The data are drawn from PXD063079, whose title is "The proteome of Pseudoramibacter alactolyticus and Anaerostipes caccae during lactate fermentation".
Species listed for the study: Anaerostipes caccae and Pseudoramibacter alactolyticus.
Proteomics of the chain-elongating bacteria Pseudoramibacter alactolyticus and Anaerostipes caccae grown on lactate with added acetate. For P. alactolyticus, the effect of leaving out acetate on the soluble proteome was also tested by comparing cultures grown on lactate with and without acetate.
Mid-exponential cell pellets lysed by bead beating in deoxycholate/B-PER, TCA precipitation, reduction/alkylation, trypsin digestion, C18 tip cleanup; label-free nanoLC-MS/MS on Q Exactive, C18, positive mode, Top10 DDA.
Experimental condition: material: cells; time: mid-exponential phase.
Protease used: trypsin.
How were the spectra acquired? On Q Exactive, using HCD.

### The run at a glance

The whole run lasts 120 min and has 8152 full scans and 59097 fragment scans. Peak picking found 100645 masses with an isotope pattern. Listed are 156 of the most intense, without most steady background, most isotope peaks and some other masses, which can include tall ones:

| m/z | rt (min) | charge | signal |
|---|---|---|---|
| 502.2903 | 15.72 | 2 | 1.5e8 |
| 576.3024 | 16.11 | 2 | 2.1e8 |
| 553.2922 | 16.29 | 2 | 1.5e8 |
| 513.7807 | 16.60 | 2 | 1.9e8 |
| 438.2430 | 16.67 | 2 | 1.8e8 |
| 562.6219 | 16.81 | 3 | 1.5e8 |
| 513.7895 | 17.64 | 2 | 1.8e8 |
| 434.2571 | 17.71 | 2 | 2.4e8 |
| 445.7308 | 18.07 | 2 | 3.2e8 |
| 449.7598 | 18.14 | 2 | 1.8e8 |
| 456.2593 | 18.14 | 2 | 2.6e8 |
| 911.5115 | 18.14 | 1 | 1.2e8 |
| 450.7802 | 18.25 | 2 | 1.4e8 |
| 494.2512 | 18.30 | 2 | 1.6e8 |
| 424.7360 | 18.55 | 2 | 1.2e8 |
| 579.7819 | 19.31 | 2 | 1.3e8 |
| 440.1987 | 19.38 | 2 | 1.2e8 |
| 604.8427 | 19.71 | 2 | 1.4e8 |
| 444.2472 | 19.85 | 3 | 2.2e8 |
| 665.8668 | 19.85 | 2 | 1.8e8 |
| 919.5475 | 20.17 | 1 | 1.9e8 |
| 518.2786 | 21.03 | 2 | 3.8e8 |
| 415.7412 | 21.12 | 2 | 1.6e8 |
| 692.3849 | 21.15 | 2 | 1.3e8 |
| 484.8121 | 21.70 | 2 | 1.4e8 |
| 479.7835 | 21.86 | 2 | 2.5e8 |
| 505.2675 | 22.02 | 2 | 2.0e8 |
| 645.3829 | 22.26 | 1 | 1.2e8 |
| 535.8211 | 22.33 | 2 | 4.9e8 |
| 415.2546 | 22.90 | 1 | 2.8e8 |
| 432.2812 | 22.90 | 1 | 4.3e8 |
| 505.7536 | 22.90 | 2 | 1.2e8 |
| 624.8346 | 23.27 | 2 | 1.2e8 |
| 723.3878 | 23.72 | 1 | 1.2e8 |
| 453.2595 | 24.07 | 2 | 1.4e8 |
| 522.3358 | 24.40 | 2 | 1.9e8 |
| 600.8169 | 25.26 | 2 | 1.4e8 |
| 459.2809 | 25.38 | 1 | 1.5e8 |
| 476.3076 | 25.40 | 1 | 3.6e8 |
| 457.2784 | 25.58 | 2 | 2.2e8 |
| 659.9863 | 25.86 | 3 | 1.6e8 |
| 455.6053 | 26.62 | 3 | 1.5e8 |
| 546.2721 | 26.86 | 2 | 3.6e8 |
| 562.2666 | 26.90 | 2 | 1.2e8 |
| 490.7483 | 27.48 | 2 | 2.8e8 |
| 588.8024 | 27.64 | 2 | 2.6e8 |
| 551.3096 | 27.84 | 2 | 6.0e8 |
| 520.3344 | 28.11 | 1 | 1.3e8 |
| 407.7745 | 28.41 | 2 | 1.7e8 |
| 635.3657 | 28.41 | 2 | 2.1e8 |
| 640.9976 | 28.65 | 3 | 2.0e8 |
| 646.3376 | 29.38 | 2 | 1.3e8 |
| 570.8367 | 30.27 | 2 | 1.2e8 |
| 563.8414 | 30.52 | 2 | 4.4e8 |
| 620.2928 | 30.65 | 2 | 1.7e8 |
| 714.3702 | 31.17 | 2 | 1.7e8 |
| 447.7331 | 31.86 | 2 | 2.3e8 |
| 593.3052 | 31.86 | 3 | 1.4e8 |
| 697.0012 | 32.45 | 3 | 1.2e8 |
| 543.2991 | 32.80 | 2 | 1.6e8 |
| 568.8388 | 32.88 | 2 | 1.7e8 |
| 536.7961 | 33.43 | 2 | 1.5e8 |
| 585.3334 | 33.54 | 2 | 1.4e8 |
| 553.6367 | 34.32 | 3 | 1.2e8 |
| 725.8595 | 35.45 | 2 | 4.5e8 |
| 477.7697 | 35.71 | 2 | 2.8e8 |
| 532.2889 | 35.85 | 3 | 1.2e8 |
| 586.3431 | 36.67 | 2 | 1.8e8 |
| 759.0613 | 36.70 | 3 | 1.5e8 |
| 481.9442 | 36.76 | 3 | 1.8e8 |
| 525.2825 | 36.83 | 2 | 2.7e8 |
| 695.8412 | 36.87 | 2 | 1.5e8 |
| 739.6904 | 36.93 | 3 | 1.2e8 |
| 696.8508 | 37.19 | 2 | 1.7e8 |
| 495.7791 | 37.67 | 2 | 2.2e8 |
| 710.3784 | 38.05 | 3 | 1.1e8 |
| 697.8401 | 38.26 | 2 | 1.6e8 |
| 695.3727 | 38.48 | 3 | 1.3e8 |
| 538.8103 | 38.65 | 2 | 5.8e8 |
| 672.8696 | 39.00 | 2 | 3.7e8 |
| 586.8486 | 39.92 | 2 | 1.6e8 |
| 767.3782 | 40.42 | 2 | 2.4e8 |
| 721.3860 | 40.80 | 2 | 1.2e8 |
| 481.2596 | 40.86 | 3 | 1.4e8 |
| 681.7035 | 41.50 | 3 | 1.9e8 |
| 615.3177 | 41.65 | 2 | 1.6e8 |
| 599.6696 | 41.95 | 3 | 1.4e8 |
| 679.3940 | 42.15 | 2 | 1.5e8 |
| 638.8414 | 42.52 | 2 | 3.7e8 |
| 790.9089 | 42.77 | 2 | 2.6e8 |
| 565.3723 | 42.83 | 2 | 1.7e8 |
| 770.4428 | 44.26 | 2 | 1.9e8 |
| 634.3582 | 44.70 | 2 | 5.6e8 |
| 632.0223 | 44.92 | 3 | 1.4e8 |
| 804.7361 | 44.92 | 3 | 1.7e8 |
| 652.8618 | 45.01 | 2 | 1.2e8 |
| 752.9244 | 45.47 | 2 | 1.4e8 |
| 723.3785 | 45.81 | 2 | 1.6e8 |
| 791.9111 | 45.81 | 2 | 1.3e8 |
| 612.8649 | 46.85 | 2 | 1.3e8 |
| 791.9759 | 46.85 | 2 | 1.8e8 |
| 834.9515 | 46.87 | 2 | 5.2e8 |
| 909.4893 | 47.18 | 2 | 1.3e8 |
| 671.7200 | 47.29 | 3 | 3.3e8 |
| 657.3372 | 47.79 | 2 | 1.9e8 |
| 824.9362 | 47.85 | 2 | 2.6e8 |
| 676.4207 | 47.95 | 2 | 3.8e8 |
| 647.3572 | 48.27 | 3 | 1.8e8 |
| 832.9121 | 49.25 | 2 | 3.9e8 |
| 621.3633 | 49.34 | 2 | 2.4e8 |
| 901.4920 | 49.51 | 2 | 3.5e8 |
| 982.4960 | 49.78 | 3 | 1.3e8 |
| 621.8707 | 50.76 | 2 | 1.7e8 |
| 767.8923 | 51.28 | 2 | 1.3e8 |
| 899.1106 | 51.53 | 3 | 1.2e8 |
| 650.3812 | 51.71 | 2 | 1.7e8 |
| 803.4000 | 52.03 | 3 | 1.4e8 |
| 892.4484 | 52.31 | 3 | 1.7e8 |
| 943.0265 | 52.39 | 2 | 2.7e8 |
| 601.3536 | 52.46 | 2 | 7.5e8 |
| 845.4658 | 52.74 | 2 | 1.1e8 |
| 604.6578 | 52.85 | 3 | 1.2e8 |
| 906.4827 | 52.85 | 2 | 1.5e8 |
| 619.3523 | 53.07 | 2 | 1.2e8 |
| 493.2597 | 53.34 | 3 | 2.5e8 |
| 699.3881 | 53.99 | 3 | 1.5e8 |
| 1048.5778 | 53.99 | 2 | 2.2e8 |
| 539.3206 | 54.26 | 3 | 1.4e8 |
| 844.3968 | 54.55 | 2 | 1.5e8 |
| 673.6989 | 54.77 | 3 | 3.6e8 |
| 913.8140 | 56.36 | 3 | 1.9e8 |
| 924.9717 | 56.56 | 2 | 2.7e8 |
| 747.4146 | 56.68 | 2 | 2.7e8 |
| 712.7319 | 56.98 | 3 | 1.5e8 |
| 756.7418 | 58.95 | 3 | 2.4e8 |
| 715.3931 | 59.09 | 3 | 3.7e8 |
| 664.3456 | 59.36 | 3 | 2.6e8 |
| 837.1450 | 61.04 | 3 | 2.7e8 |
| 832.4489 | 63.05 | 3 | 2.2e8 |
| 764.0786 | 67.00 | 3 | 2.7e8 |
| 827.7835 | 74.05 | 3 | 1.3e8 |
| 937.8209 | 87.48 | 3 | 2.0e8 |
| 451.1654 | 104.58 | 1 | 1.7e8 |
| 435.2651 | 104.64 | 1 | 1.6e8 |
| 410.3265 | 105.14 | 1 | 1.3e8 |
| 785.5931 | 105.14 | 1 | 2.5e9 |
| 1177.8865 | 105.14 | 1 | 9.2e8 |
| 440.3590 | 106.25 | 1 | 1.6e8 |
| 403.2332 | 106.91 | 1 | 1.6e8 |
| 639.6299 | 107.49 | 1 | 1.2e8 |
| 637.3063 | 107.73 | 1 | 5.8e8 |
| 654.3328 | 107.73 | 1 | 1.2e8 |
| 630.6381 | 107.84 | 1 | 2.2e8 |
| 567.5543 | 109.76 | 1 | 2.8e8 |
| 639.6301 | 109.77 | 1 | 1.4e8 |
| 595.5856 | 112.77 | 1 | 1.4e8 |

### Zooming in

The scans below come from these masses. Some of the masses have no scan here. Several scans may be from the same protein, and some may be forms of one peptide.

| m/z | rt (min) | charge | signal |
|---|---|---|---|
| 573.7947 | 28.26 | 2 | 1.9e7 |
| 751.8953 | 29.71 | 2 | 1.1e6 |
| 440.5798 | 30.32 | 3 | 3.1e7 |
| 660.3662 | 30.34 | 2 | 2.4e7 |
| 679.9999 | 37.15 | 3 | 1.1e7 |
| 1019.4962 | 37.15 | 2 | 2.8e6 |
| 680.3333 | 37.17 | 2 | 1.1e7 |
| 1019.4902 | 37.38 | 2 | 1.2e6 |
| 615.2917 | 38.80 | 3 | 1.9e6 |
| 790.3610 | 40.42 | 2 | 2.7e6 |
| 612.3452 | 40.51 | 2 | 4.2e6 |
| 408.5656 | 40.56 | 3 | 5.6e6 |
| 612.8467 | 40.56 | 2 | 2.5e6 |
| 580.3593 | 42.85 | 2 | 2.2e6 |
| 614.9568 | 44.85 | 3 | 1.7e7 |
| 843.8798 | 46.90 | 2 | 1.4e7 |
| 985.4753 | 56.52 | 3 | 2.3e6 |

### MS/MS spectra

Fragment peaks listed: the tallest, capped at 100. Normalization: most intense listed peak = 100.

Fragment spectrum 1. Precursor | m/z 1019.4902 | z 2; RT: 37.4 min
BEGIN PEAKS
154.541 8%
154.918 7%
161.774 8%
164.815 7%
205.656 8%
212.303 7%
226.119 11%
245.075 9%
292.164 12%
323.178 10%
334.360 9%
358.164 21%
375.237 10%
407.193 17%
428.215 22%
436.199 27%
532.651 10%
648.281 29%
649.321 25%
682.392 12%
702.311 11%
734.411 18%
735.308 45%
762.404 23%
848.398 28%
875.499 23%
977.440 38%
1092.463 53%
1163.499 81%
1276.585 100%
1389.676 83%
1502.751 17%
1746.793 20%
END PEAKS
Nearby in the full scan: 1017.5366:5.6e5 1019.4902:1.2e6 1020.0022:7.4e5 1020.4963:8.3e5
What each peak is: y3 +TC[Carbamidomethyl]R = 436.199; y5 +PD = 648.281; y6 +S = 735.308; y7 +I = 848.398; y8 +E = 977.440; y9 +D = 1092.463; y10 +A = 1163.499; y11 +L = 1276.585; y12 +I = 1389.676; y13 +I = 1502.751; b2 +YK = 292.164; b3 +D = 407.193; b5 +EI = 649.321; b6 +I = 762.404; b7 +L = 875.499; a6 = 734.411; int DE = 245.075; int DEI = 358.164
Best candidate: YKDEIILADEISPDTC[Carbamidomethyl]R (probable, 90%)
Protein: Phosphoribosylaminoimidazole-succinocarboxamide synthase (purC, B0MBN9, Anaerostipes caccae)

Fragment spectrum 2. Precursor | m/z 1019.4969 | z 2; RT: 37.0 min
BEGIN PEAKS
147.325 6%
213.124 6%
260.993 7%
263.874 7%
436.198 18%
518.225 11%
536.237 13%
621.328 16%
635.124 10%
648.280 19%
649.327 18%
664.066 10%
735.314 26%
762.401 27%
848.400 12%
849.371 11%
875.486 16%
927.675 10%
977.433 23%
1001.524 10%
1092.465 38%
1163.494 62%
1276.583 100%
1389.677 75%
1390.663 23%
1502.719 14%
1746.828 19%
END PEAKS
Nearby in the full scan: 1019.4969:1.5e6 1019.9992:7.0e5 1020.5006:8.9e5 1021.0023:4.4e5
Same precursor as scan 1 and at about the same time. The peaks in common include that scan's y5, y6, y7, y8, y9, y10, y11 and y12.
What each peak is: y3 +TC[Carbamidomethyl]R = 436.198; y5 +PD = 648.280; y6 +S = 735.314; y7 +I = 848.400; y8 +E = 977.433; y9 +D = 1092.465; y10 +A = 1163.494; y11 +L = 1276.583; y12 +I = 1389.677; y15 +DEI = 1746.828; b4 = 536.237; b5 +I = 649.327; b6 +I = 762.401; b7 +L = 875.486; b4-H2O = 518.225; a5 = 621.328
Best candidate: YKDEIILADEISPDTC[Carbamidomethyl]R (secure, 99%)
Protein: Phosphoribosylaminoimidazole-succinocarboxamide synthase (purC, B0MBN9, Anaerostipes caccae)

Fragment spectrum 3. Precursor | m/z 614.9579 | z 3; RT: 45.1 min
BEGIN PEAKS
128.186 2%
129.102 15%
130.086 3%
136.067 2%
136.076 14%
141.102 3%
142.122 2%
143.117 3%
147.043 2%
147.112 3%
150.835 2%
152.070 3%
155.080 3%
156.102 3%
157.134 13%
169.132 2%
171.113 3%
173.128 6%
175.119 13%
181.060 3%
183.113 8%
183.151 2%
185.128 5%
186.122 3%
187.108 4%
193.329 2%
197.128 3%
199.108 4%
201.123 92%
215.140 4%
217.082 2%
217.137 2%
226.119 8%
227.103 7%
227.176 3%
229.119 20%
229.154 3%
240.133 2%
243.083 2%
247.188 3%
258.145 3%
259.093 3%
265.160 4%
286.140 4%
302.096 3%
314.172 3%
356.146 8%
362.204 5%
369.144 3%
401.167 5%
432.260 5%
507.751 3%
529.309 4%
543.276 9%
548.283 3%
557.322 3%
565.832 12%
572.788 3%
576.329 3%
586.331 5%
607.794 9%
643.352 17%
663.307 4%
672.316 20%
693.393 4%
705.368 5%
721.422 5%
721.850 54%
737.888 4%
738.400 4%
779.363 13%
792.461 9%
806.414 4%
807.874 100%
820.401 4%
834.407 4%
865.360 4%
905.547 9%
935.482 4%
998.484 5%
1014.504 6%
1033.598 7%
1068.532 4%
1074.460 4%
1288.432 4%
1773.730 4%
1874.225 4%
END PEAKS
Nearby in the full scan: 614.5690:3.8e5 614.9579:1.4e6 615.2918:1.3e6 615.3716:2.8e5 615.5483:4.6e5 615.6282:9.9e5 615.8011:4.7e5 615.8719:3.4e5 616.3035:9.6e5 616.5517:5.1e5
What each peak is: y1 +R = 175.119; y7 = 1014.504; y7++ = 507.751; y8++ +A = 543.276; y9++ +E = 607.794; y10++ +E = 672.316; y11++ +V = 721.850; y12++ +D = 779.363; y13++ +G = 807.874; b2 +DL = 229.119; b3 +G = 286.140; b4 +D = 401.167; y4-NH3 = 576.329; y5-NH3 = 705.368; y6-NH3 = 834.407; y10-H2O++ = 663.307; a2 = 201.123; a3 = 258.145; int LG-CO = 143.117; int LG = 171.113; int EE = 259.093; int EVYR = 548.283; immonium Y = 136.076
Best candidate: DLGDVEEAYEEVYRR (secure, 99%)
Protein: Phosphoribosylaminoimidazole-succinocarboxamide synthase (purC, B0MBN9, Anaerostipes caccae)

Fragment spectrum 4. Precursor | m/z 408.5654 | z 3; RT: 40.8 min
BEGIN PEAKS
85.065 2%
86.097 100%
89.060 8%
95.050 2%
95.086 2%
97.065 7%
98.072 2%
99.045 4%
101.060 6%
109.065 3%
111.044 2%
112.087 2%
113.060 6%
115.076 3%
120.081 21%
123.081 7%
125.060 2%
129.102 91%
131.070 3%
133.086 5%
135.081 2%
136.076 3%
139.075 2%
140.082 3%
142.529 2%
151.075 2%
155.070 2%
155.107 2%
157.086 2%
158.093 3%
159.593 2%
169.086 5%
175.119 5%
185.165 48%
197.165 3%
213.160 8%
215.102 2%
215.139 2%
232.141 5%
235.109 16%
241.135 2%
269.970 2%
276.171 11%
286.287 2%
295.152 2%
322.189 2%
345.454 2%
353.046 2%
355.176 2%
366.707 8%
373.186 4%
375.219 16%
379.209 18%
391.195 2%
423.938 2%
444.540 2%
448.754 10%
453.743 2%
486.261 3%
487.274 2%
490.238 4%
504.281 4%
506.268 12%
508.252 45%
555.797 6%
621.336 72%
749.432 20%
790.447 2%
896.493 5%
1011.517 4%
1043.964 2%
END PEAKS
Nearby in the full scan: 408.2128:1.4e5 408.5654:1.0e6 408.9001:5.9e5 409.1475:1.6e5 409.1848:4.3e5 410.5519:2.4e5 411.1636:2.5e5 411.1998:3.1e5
What each peak is: y1 +R = 175.119; y2 +G = 232.141; y3 +F = 379.209; y4 +E = 508.252; y5 +I = 621.336; y6 +K = 749.432; y6++ = 375.219; y7 +F = 896.493; y7++ = 448.754; y8 +D = 1011.517; y8++ = 506.268; y9++ +V = 555.797; b2 +LV = 213.160; y1-NH3 = 158.093; y4-H2O = 490.238; y6-NH3++ = 366.707; a2 = 185.165; int VD = 215.102; int FK = 276.171; int DFKI = 504.281; immonium L/I = 86.097; immonium R-NH3 = 112.087; immonium F = 120.081
Best candidate: LVDFKIEFGR (secure, 99%)
Protein: Phosphoribosylaminoimidazole-succinocarboxamide synthase (purC, B0MBN9, Anaerostipes caccae)

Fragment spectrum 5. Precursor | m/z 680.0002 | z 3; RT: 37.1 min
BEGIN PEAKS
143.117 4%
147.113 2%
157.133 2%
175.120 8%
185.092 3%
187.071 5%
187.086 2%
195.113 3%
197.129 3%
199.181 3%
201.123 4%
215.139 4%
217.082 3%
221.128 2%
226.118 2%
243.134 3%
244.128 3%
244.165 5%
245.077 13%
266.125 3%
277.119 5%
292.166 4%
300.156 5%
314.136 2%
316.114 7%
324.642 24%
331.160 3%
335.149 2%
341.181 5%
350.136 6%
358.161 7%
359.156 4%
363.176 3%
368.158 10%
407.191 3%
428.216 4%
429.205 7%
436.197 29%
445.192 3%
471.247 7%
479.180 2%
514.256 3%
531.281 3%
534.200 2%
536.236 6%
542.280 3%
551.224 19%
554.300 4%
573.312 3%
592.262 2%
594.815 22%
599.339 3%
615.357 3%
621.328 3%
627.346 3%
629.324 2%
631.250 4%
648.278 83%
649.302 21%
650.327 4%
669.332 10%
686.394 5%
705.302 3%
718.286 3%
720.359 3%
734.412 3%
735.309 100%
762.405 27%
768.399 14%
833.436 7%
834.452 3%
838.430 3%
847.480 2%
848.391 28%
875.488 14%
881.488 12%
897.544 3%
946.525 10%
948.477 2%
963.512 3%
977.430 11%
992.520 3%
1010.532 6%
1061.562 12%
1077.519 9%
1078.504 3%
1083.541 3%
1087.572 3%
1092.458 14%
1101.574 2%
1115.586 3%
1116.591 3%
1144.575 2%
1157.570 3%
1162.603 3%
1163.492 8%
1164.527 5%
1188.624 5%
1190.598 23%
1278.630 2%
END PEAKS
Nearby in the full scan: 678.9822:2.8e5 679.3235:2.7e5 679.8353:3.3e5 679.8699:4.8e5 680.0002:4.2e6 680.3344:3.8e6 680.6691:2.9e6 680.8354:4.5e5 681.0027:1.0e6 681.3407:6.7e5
The same neutral mass as scan 2, in a different charge state and at about the same time. Recurring here: that scan's b7, y3, y5, y6, y7, y8, y9 and y10.
What each peak is: y1 +R = 175.120; y2 +C[Carbamidomethyl] = 335.149; y3 +T = 436.197; y4 +D = 551.224; y5 +P = 648.278; y5++ = 324.642; y6 +S = 735.309; y6++ = 368.158; y7 +I = 848.391; y8 +E = 977.430; y9 +D = 1092.458; y10 +A = 1163.492; b2 +YK = 292.166; b3 +D = 407.191; b4 +E = 536.236; b6 +II = 762.405; b7 +L = 875.488; b8 +A = 946.525; b9 +D = 1061.562; b9++ = 531.281; b10 +E = 1190.598; y4-NH3 = 534.200; y5-NH3 = 631.250; y6-NH3 = 718.286; y6-H2O++ = 359.156; a6 = 734.412; a10 = 1162.603; int SP = 185.092; int AD = 187.071; int IS = 201.123; int EI-CO = 215.139; int DT = 217.082; int EI = 243.134; int KD = 244.128; int DE = 245.077; int LAD = 300.156; int PDT = 314.136; int ADE = 316.114; int DEI = 358.161; int DEIS = 445.192; int DEII = 471.247
Best candidate: YKDEIILADEISPDTC[Carbamidomethyl]R (secure, 99%)
Protein: Phosphoribosylaminoimidazole-succinocarboxamide synthase (purC, B0MBN9, Anaerostipes caccae)
Likely co-fragmented peptide: SDFELVDELHR (2+), giving b3 = 350.136; b4 = 479.180; b5 = 592.262; y5 = 669.332; y6 = 768.399; y7 = 881.488; y8 = 1010.532

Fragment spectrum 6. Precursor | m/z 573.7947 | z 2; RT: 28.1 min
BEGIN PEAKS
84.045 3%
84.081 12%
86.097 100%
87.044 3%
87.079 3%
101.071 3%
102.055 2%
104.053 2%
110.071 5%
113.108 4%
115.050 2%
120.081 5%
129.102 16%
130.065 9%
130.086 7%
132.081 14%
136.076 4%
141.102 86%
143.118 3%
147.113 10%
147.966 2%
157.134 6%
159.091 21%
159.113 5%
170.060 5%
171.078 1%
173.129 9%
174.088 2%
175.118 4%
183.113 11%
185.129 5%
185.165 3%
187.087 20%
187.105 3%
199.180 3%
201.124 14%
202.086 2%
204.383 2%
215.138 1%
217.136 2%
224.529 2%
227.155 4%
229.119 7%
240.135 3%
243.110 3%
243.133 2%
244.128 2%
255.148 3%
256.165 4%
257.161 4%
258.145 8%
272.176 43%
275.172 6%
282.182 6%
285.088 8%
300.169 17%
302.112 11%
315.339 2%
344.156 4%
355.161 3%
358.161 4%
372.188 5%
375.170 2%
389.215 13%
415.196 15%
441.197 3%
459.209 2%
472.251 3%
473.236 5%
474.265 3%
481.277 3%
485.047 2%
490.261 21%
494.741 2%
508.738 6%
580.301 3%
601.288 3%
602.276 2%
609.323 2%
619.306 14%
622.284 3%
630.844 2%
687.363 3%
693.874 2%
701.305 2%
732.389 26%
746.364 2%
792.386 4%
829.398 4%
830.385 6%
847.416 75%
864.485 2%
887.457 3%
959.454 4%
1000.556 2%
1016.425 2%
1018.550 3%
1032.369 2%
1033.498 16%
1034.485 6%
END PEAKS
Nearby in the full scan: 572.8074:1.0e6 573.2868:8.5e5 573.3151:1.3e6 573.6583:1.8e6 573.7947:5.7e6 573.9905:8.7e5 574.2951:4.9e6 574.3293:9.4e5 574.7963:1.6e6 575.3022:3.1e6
What each peak is: y1 +K = 147.113; y2 +Q = 275.172; y3 +N = 389.215; y4 +T = 490.261; y5 +E = 619.306; y6 +L = 732.389; y7 +D = 847.416; y8 +W = 1033.498; b2 +LW = 300.169; b3 +D = 415.196; y1-H2O = 129.102; y1-NH3 = 130.086; y2-H2O = 257.161; y2-NH3 = 258.145; y3-NH3 = 372.188; y4-H2O = 472.251; y4-NH3 = 473.236; y5-NH3 = 602.276; y7-H2O = 829.398; y7-NH3 = 830.385; y8-NH3++ = 508.738; a2 = 272.176; int DL-CO = 201.124; int LE-CO = 215.138; int DL = 229.119; int NQ = 243.110; int LE = 243.133; int WD = 302.112; int TNQ = 344.156; int DLE = 358.161; int DLET = 459.209; immonium E-H2O = 84.045; immonium K-NH3 = 84.081; immonium L/I = 86.097; immonium Q = 101.071; immonium E = 102.055; immonium W = 159.091
Best candidate: LWDLETNQK (secure, 99%)
Protein: Phosphoribosylaminoimidazole-succinocarboxamide synthase (purC, B0MBN9, Anaerostipes caccae)

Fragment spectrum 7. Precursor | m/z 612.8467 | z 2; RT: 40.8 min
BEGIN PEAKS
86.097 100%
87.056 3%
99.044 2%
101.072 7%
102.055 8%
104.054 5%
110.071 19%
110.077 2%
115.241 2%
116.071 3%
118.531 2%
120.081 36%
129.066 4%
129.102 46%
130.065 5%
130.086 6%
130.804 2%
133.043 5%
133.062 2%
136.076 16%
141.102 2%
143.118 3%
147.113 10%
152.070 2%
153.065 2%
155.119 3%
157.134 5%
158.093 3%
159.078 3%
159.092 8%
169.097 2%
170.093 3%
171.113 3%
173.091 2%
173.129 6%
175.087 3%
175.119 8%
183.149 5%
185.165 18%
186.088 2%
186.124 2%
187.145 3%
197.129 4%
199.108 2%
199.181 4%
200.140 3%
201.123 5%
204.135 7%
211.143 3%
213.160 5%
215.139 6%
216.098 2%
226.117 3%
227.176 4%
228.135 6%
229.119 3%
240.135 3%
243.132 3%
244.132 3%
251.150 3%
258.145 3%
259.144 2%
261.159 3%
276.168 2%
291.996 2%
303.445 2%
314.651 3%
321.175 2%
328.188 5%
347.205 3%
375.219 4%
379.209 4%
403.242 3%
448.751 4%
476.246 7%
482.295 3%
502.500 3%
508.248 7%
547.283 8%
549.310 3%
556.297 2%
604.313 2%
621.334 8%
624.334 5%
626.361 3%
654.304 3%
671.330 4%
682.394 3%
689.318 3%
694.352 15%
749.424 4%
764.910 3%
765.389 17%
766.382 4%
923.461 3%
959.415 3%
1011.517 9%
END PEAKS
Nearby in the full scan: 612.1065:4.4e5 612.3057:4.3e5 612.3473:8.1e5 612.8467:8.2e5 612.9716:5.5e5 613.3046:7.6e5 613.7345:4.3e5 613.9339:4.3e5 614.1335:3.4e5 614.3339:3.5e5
What each peak is: y1 +R = 175.119; y3 +FG = 379.209; y4 +E = 508.248; y5 +I = 621.334; y6 +K = 749.424; y6++ = 375.219; y7++ +F = 448.751; y8 +D = 1011.517; b2 +LV = 213.160; b3 +D = 328.188; y1-NH3 = 158.093; y5-NH3 = 604.313; y9-NH3++ = 547.283; a2 = 185.165; immonium L/I = 86.097; immonium E = 102.055; immonium F = 120.081
Best candidate: LVDFKIEFGR picked at isotope +1 (probable, 85%)
Protein: Phosphoribosylaminoimidazole-succinocarboxamide synthase (purC, B0MBN9, Anaerostipes caccae)

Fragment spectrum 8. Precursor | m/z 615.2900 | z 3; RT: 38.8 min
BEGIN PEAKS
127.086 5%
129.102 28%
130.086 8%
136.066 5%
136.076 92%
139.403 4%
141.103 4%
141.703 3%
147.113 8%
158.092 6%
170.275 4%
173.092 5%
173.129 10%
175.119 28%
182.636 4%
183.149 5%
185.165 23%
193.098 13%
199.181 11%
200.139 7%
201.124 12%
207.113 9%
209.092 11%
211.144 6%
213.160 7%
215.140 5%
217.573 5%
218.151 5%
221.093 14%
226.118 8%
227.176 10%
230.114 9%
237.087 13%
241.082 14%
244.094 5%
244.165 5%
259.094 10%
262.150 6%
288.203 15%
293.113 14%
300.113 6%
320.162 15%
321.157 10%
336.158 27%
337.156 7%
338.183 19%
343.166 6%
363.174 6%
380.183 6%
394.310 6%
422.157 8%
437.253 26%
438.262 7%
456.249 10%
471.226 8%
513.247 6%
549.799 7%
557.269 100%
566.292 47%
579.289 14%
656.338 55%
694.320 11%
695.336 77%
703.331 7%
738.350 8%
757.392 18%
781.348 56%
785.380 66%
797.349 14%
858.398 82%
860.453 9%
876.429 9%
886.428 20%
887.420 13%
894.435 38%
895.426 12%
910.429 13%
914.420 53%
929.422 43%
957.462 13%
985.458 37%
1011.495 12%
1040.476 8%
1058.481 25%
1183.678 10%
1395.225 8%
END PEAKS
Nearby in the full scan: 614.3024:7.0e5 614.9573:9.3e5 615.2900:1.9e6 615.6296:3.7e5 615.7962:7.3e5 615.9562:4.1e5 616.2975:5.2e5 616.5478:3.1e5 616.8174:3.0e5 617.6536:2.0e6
What each peak is: y1 +R = 175.119; y2 +Y = 338.183; y3 +V = 437.253; y4 +E = 566.292; y5 +E = 695.336; y6 +Y = 858.398; y8 +EA = 1058.481; b5 = 557.269; b6 +V = 656.338; b7 +E = 785.380; b8 +E = 914.420; b9 +A = 985.458; y1-NH3 = 158.092; y2-NH3 = 321.157; y8-H2O = 1040.476; b6-NH3++ = 320.162; a8 = 886.428; a9 = 957.462; int EE-H2O = 241.082; int EE = 259.094; int YE = 293.113; int YEE = 422.157; immonium Y = 136.076
Best candidate: RDLGDVEEAYEEVYR picked at isotope +1 (secure, 99%)
Protein: Phosphoribosylaminoimidazole-succinocarboxamide synthase (purC, B0MBN9, Anaerostipes caccae)

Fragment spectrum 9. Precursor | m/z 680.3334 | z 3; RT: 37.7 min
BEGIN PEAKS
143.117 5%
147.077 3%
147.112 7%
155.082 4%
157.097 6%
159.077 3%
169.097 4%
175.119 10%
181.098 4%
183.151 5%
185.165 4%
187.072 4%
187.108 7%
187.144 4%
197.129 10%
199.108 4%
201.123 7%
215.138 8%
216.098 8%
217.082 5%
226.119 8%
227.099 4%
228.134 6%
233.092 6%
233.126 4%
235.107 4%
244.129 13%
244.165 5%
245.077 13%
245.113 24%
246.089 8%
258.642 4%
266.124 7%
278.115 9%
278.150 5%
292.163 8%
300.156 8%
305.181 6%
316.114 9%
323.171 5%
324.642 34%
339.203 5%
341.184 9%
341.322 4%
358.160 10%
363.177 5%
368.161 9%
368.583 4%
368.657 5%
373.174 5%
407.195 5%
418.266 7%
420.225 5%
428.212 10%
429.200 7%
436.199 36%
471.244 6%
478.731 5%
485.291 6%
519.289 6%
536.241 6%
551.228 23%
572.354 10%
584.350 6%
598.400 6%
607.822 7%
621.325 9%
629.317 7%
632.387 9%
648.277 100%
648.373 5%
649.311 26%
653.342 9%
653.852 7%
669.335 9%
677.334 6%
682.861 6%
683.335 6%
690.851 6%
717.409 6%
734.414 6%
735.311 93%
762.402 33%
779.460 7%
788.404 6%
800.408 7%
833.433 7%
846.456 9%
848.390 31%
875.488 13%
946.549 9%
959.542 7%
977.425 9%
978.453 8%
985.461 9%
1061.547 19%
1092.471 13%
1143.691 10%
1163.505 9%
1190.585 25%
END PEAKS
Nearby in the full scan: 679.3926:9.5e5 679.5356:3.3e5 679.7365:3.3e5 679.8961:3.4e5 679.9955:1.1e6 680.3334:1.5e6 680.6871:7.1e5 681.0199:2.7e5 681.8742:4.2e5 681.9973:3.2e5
What each peak is: y1 +R = 175.119; y3 +TC[Carbamidomethyl] = 436.199; y4 +D = 551.228; y5 +P = 648.277; y5++ = 324.642; y6 +S = 735.311; y6++ = 368.161; y7 +I = 848.390; y8 +E = 977.425; y9 +D = 1092.471; y10 +A = 1163.505; b2 +YK = 292.163; b3 +D = 407.195; b4 +E = 536.241; b5 +I = 649.311; b6 +I = 762.402; b7 +L = 875.488; b9 +AD = 1061.547; b10 +E = 1190.585; a5 = 621.325; a6 = 734.414; int AD-CO = 159.077; int AD = 187.072; int IS = 201.123; int DT = 217.082; int KD = 244.129; int DE = 245.077; int LAD = 300.156; int ADE = 316.114; int DEI = 358.160; int KDE = 373.174; int LADE = 429.200; int DEII = 471.244
Best candidate: YKDEIILADEISPDTC[Carbamidomethyl]R picked at isotope +1 (secure, 99%)
Protein: Phosphoribosylaminoimidazole-succinocarboxamide synthase (purC, B0MBN9, Anaerostipes caccae)

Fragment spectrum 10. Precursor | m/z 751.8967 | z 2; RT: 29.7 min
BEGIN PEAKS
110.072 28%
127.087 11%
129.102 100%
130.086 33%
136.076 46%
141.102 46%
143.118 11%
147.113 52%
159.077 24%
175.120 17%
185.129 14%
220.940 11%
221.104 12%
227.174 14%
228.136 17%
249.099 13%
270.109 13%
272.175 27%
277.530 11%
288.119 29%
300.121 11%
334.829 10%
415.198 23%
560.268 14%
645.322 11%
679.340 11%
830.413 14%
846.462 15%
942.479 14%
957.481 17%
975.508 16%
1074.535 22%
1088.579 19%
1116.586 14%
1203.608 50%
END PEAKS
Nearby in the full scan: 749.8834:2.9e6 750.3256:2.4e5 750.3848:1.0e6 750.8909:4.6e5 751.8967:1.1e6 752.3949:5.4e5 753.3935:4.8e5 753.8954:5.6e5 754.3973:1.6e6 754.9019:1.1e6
Compared with scan 6, this peptide measures about 356.20 Da heavier. Shared peaks include scan 6's b3 and y1. Moved by the same mass: scan 6's y4 to 846.462 (y7 here), y5 to 975.508 (y8 here), y6 to 1088.579 (y9 here), y7 to 1203.608 (y10 here).
What each peak is: y1 +K = 147.113; y7 = 846.462; y8 +E = 975.508; y9 +L = 1088.579; y10 +D = 1203.608; b3 +LWD = 415.198; y1-H2O = 129.102; y1-NH3 = 130.086; y8-H2O = 957.481; a2 = 272.175
Best candidate: LWDLETNQKLDK (probable, 90%)
Protein: Phosphoribosylaminoimidazole-succinocarboxamide synthase (purC, B0MBN9, Anaerostipes caccae)

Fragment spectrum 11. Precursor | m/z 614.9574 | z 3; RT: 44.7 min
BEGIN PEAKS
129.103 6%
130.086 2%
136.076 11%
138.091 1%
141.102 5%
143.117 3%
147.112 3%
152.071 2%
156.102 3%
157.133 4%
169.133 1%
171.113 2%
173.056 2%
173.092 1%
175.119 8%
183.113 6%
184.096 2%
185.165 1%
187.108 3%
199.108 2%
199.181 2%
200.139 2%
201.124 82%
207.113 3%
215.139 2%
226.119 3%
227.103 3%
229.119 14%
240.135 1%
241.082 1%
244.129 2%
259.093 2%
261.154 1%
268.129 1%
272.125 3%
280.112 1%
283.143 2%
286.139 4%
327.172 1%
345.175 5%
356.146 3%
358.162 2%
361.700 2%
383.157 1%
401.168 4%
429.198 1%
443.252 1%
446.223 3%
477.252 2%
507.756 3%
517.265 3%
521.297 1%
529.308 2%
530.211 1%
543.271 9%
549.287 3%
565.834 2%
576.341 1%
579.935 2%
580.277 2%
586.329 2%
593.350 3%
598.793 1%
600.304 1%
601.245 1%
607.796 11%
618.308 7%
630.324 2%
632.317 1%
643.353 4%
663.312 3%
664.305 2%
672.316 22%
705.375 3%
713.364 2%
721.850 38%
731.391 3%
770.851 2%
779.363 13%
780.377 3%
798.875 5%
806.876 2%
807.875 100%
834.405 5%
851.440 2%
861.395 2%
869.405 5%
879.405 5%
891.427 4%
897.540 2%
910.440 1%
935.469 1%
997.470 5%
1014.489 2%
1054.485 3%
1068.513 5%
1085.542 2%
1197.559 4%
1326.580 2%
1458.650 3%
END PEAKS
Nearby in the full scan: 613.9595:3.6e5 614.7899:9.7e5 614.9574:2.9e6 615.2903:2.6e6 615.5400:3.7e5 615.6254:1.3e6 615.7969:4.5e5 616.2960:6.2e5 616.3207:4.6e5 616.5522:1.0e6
Same precursor as scan 3 and at about the same time. The peaks in common include that scan's y7, y7++, y8++, y9++, y10++, y11++, y12++ and y13++.
What each peak is: y1 +R = 175.119; y4 +VYR = 593.350; y5++ +E = 361.700; y6 +E = 851.440; y7 +Y = 1014.489; y7++ = 507.756; y8 +A = 1085.542; y8++ = 543.271; y9++ +E = 607.796; y10++ +E = 672.316; y11++ +V = 721.850; y12++ +D = 779.363; y13++ +G = 807.875; b2 +DL = 229.119; b3 +G = 286.139; b4 +D = 401.168; y3-NH3 = 477.252; y5-NH3 = 705.375; y6-NH3 = 834.405; y7-NH3 = 997.470; y8-NH3 = 1068.513; y9-NH3 = 1197.559; y9-H2O++ = 598.793; y10-NH3 = 1326.580; y10-H2O++ = 663.312; y12-NH3++ = 770.851; y13-H2O++ = 798.875; b3-H2O = 268.129; b4-H2O = 383.157; a2 = 201.124; int LG-CO = 143.117; int LG = 171.113; int GD = 173.056; int EE-H2O = 241.082; int EE = 259.093; int GDV = 272.125; int VEE = 358.162; int VEEA = 429.198; immonium Y = 136.076
Best candidate: DLGDVEEAYEEVYRR (secure, 99%)
Protein: Phosphoribosylaminoimidazole-succinocarboxamide synthase (purC, B0MBN9, Anaerostipes caccae)

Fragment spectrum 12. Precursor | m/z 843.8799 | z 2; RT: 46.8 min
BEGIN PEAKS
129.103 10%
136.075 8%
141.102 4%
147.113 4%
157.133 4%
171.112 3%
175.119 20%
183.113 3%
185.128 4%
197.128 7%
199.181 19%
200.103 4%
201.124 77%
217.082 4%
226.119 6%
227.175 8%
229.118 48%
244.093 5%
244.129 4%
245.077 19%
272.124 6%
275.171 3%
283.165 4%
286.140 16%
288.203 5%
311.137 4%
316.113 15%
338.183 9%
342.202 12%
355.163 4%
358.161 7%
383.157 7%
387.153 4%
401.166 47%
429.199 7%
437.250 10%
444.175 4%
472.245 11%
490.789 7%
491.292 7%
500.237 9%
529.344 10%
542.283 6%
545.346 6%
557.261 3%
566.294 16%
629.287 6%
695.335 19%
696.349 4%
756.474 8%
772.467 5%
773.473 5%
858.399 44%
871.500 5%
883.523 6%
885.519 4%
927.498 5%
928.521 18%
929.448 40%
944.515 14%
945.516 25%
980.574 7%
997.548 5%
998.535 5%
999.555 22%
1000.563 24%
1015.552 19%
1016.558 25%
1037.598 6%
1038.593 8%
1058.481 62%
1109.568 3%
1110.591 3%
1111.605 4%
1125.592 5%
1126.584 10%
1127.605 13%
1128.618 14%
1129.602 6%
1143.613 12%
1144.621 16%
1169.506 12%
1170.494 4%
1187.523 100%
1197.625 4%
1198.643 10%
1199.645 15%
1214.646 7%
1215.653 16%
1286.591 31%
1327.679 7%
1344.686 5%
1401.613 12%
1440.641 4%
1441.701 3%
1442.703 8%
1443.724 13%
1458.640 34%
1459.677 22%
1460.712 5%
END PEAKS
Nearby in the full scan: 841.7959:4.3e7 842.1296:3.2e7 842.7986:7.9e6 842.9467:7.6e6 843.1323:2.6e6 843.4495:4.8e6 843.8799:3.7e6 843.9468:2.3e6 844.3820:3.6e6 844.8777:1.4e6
Relative to scan 11, the neutral mass is about 156.11 Da lighter. The peaks in common include scan 11's b2, b3, b4 and y1. Shifted by that mass: scan 11's y4 to 437.250 (y3 here), y6 to 695.335 (y5 here), y7 to 858.399 (y6 here).
What each peak is: y1 +R = 175.119; y2 +Y = 338.183; y3 +V = 437.250; y4 +E = 566.294; y5 +E = 695.335; y6 +Y = 858.399; y8 +EA = 1058.481; y9 +E = 1187.523; y10 +V = 1286.591; y11 +D = 1401.613; y12 +G = 1458.640; b2 +DL = 229.118; b3 +G = 286.140; b4 +D = 401.166; b5 +V = 500.237; y9-H2O = 1169.506; y9-NH3 = 1170.494; y12-H2O = 1440.641; b4-H2O = 383.157; a2 = 201.124; int LG = 171.112; int GDV = 272.124; int VEE = 358.161; int VEEA = 429.199; immonium Y = 136.075
Best candidate: DLGDVEEAYEEVYR (secure, 99%)
Protein: Phosphoribosylaminoimidazole-succinocarboxamide synthase (purC, B0MBN9, Anaerostipes caccae)

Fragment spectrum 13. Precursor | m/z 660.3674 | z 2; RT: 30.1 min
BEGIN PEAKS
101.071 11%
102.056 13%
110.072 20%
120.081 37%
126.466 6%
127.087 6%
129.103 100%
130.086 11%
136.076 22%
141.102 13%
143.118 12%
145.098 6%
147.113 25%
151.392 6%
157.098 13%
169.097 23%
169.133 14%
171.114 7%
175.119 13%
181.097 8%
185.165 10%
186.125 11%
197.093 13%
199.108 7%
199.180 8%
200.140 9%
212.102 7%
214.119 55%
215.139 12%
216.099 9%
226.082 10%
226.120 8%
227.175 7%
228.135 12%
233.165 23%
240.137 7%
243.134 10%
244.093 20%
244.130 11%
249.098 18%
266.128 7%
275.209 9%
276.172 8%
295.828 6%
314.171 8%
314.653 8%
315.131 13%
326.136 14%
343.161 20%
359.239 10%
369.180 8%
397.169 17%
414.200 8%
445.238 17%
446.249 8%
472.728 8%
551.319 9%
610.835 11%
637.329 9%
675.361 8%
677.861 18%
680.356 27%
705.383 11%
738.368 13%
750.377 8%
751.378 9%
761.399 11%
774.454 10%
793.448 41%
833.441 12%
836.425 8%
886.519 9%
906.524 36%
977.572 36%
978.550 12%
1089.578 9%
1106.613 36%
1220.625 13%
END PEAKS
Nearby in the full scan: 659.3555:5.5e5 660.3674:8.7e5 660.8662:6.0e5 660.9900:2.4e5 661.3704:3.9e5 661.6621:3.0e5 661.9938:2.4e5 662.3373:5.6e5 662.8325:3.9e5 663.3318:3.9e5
What each peak is: y1 +K = 147.113; y2 +K = 275.209; y4 +EF = 551.319; y5 +E = 680.356; y6 +I = 793.448; y7 +L = 906.524; y8 +A = 977.572; y9 +E = 1106.613; y10++ +N = 610.835; b2 +VN = 214.119; b3 +E = 343.161; b4 +A = 414.200; y1-H2O = 129.103; y1-NH3 = 130.086; y9-NH3 = 1089.578; b2-NH3 = 197.093; b3-NH3 = 326.136; b4-NH3 = 397.169; a2 = 186.125; int EAL = 314.171; int NEA = 315.131; immonium E = 102.056; immonium F = 120.081
Best candidate: VNEALIEEFKK (secure, 99%)
Protein: Phosphoribosylaminoimidazole-succinocarboxamide synthase (purC, B0MBN9, Anaerostipes caccae)

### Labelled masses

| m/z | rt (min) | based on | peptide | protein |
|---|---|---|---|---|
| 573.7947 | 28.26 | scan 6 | LWDLETNQK | purC |
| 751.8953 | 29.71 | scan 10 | LWDLETNQKLDK | purC |
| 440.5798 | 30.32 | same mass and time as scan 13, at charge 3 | VNEALIEEFKK | purC |
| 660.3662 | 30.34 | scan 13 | VNEALIEEFKK | purC |
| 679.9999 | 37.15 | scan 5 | YKDEIILADEISPDTC[Carbamidomethyl]R | purC |
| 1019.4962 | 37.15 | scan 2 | YKDEIILADEISPDTC[Carbamidomethyl]R | purC |
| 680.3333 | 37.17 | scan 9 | YKDEIILADEISPDTC[Carbamidomethyl]R picked at isotope +1 | purC |
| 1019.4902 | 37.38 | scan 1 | YKDEIILADEISPDTC[Carbamidomethyl]R | purC |
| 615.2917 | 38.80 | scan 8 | RDLGDVEEAYEEVYR picked at isotope +1 | purC |
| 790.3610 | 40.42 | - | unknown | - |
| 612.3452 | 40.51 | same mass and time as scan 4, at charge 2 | LVDFKIEFGR | purC |
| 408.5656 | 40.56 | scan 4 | LVDFKIEFGR | purC |
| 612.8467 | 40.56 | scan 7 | LVDFKIEFGR picked at isotope +1 | purC |
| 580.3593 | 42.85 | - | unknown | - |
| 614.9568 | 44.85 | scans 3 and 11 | DLGDVEEAYEEVYRR | purC |
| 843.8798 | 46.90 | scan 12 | DLGDVEEAYEEVYR | purC |
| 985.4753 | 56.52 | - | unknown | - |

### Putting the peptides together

- Scans 1, 2, 3, 4, 5, 6, 7, 8, 9, 10, 11, 12 and 13: 8 peptides of Phosphoribosylaminoimidazole-succinocarboxamide synthase (purC, B0MBN9, Anaerostipes caccae). These scans cover residues 158-168, 173-211 and 216-231 of its 234 residues.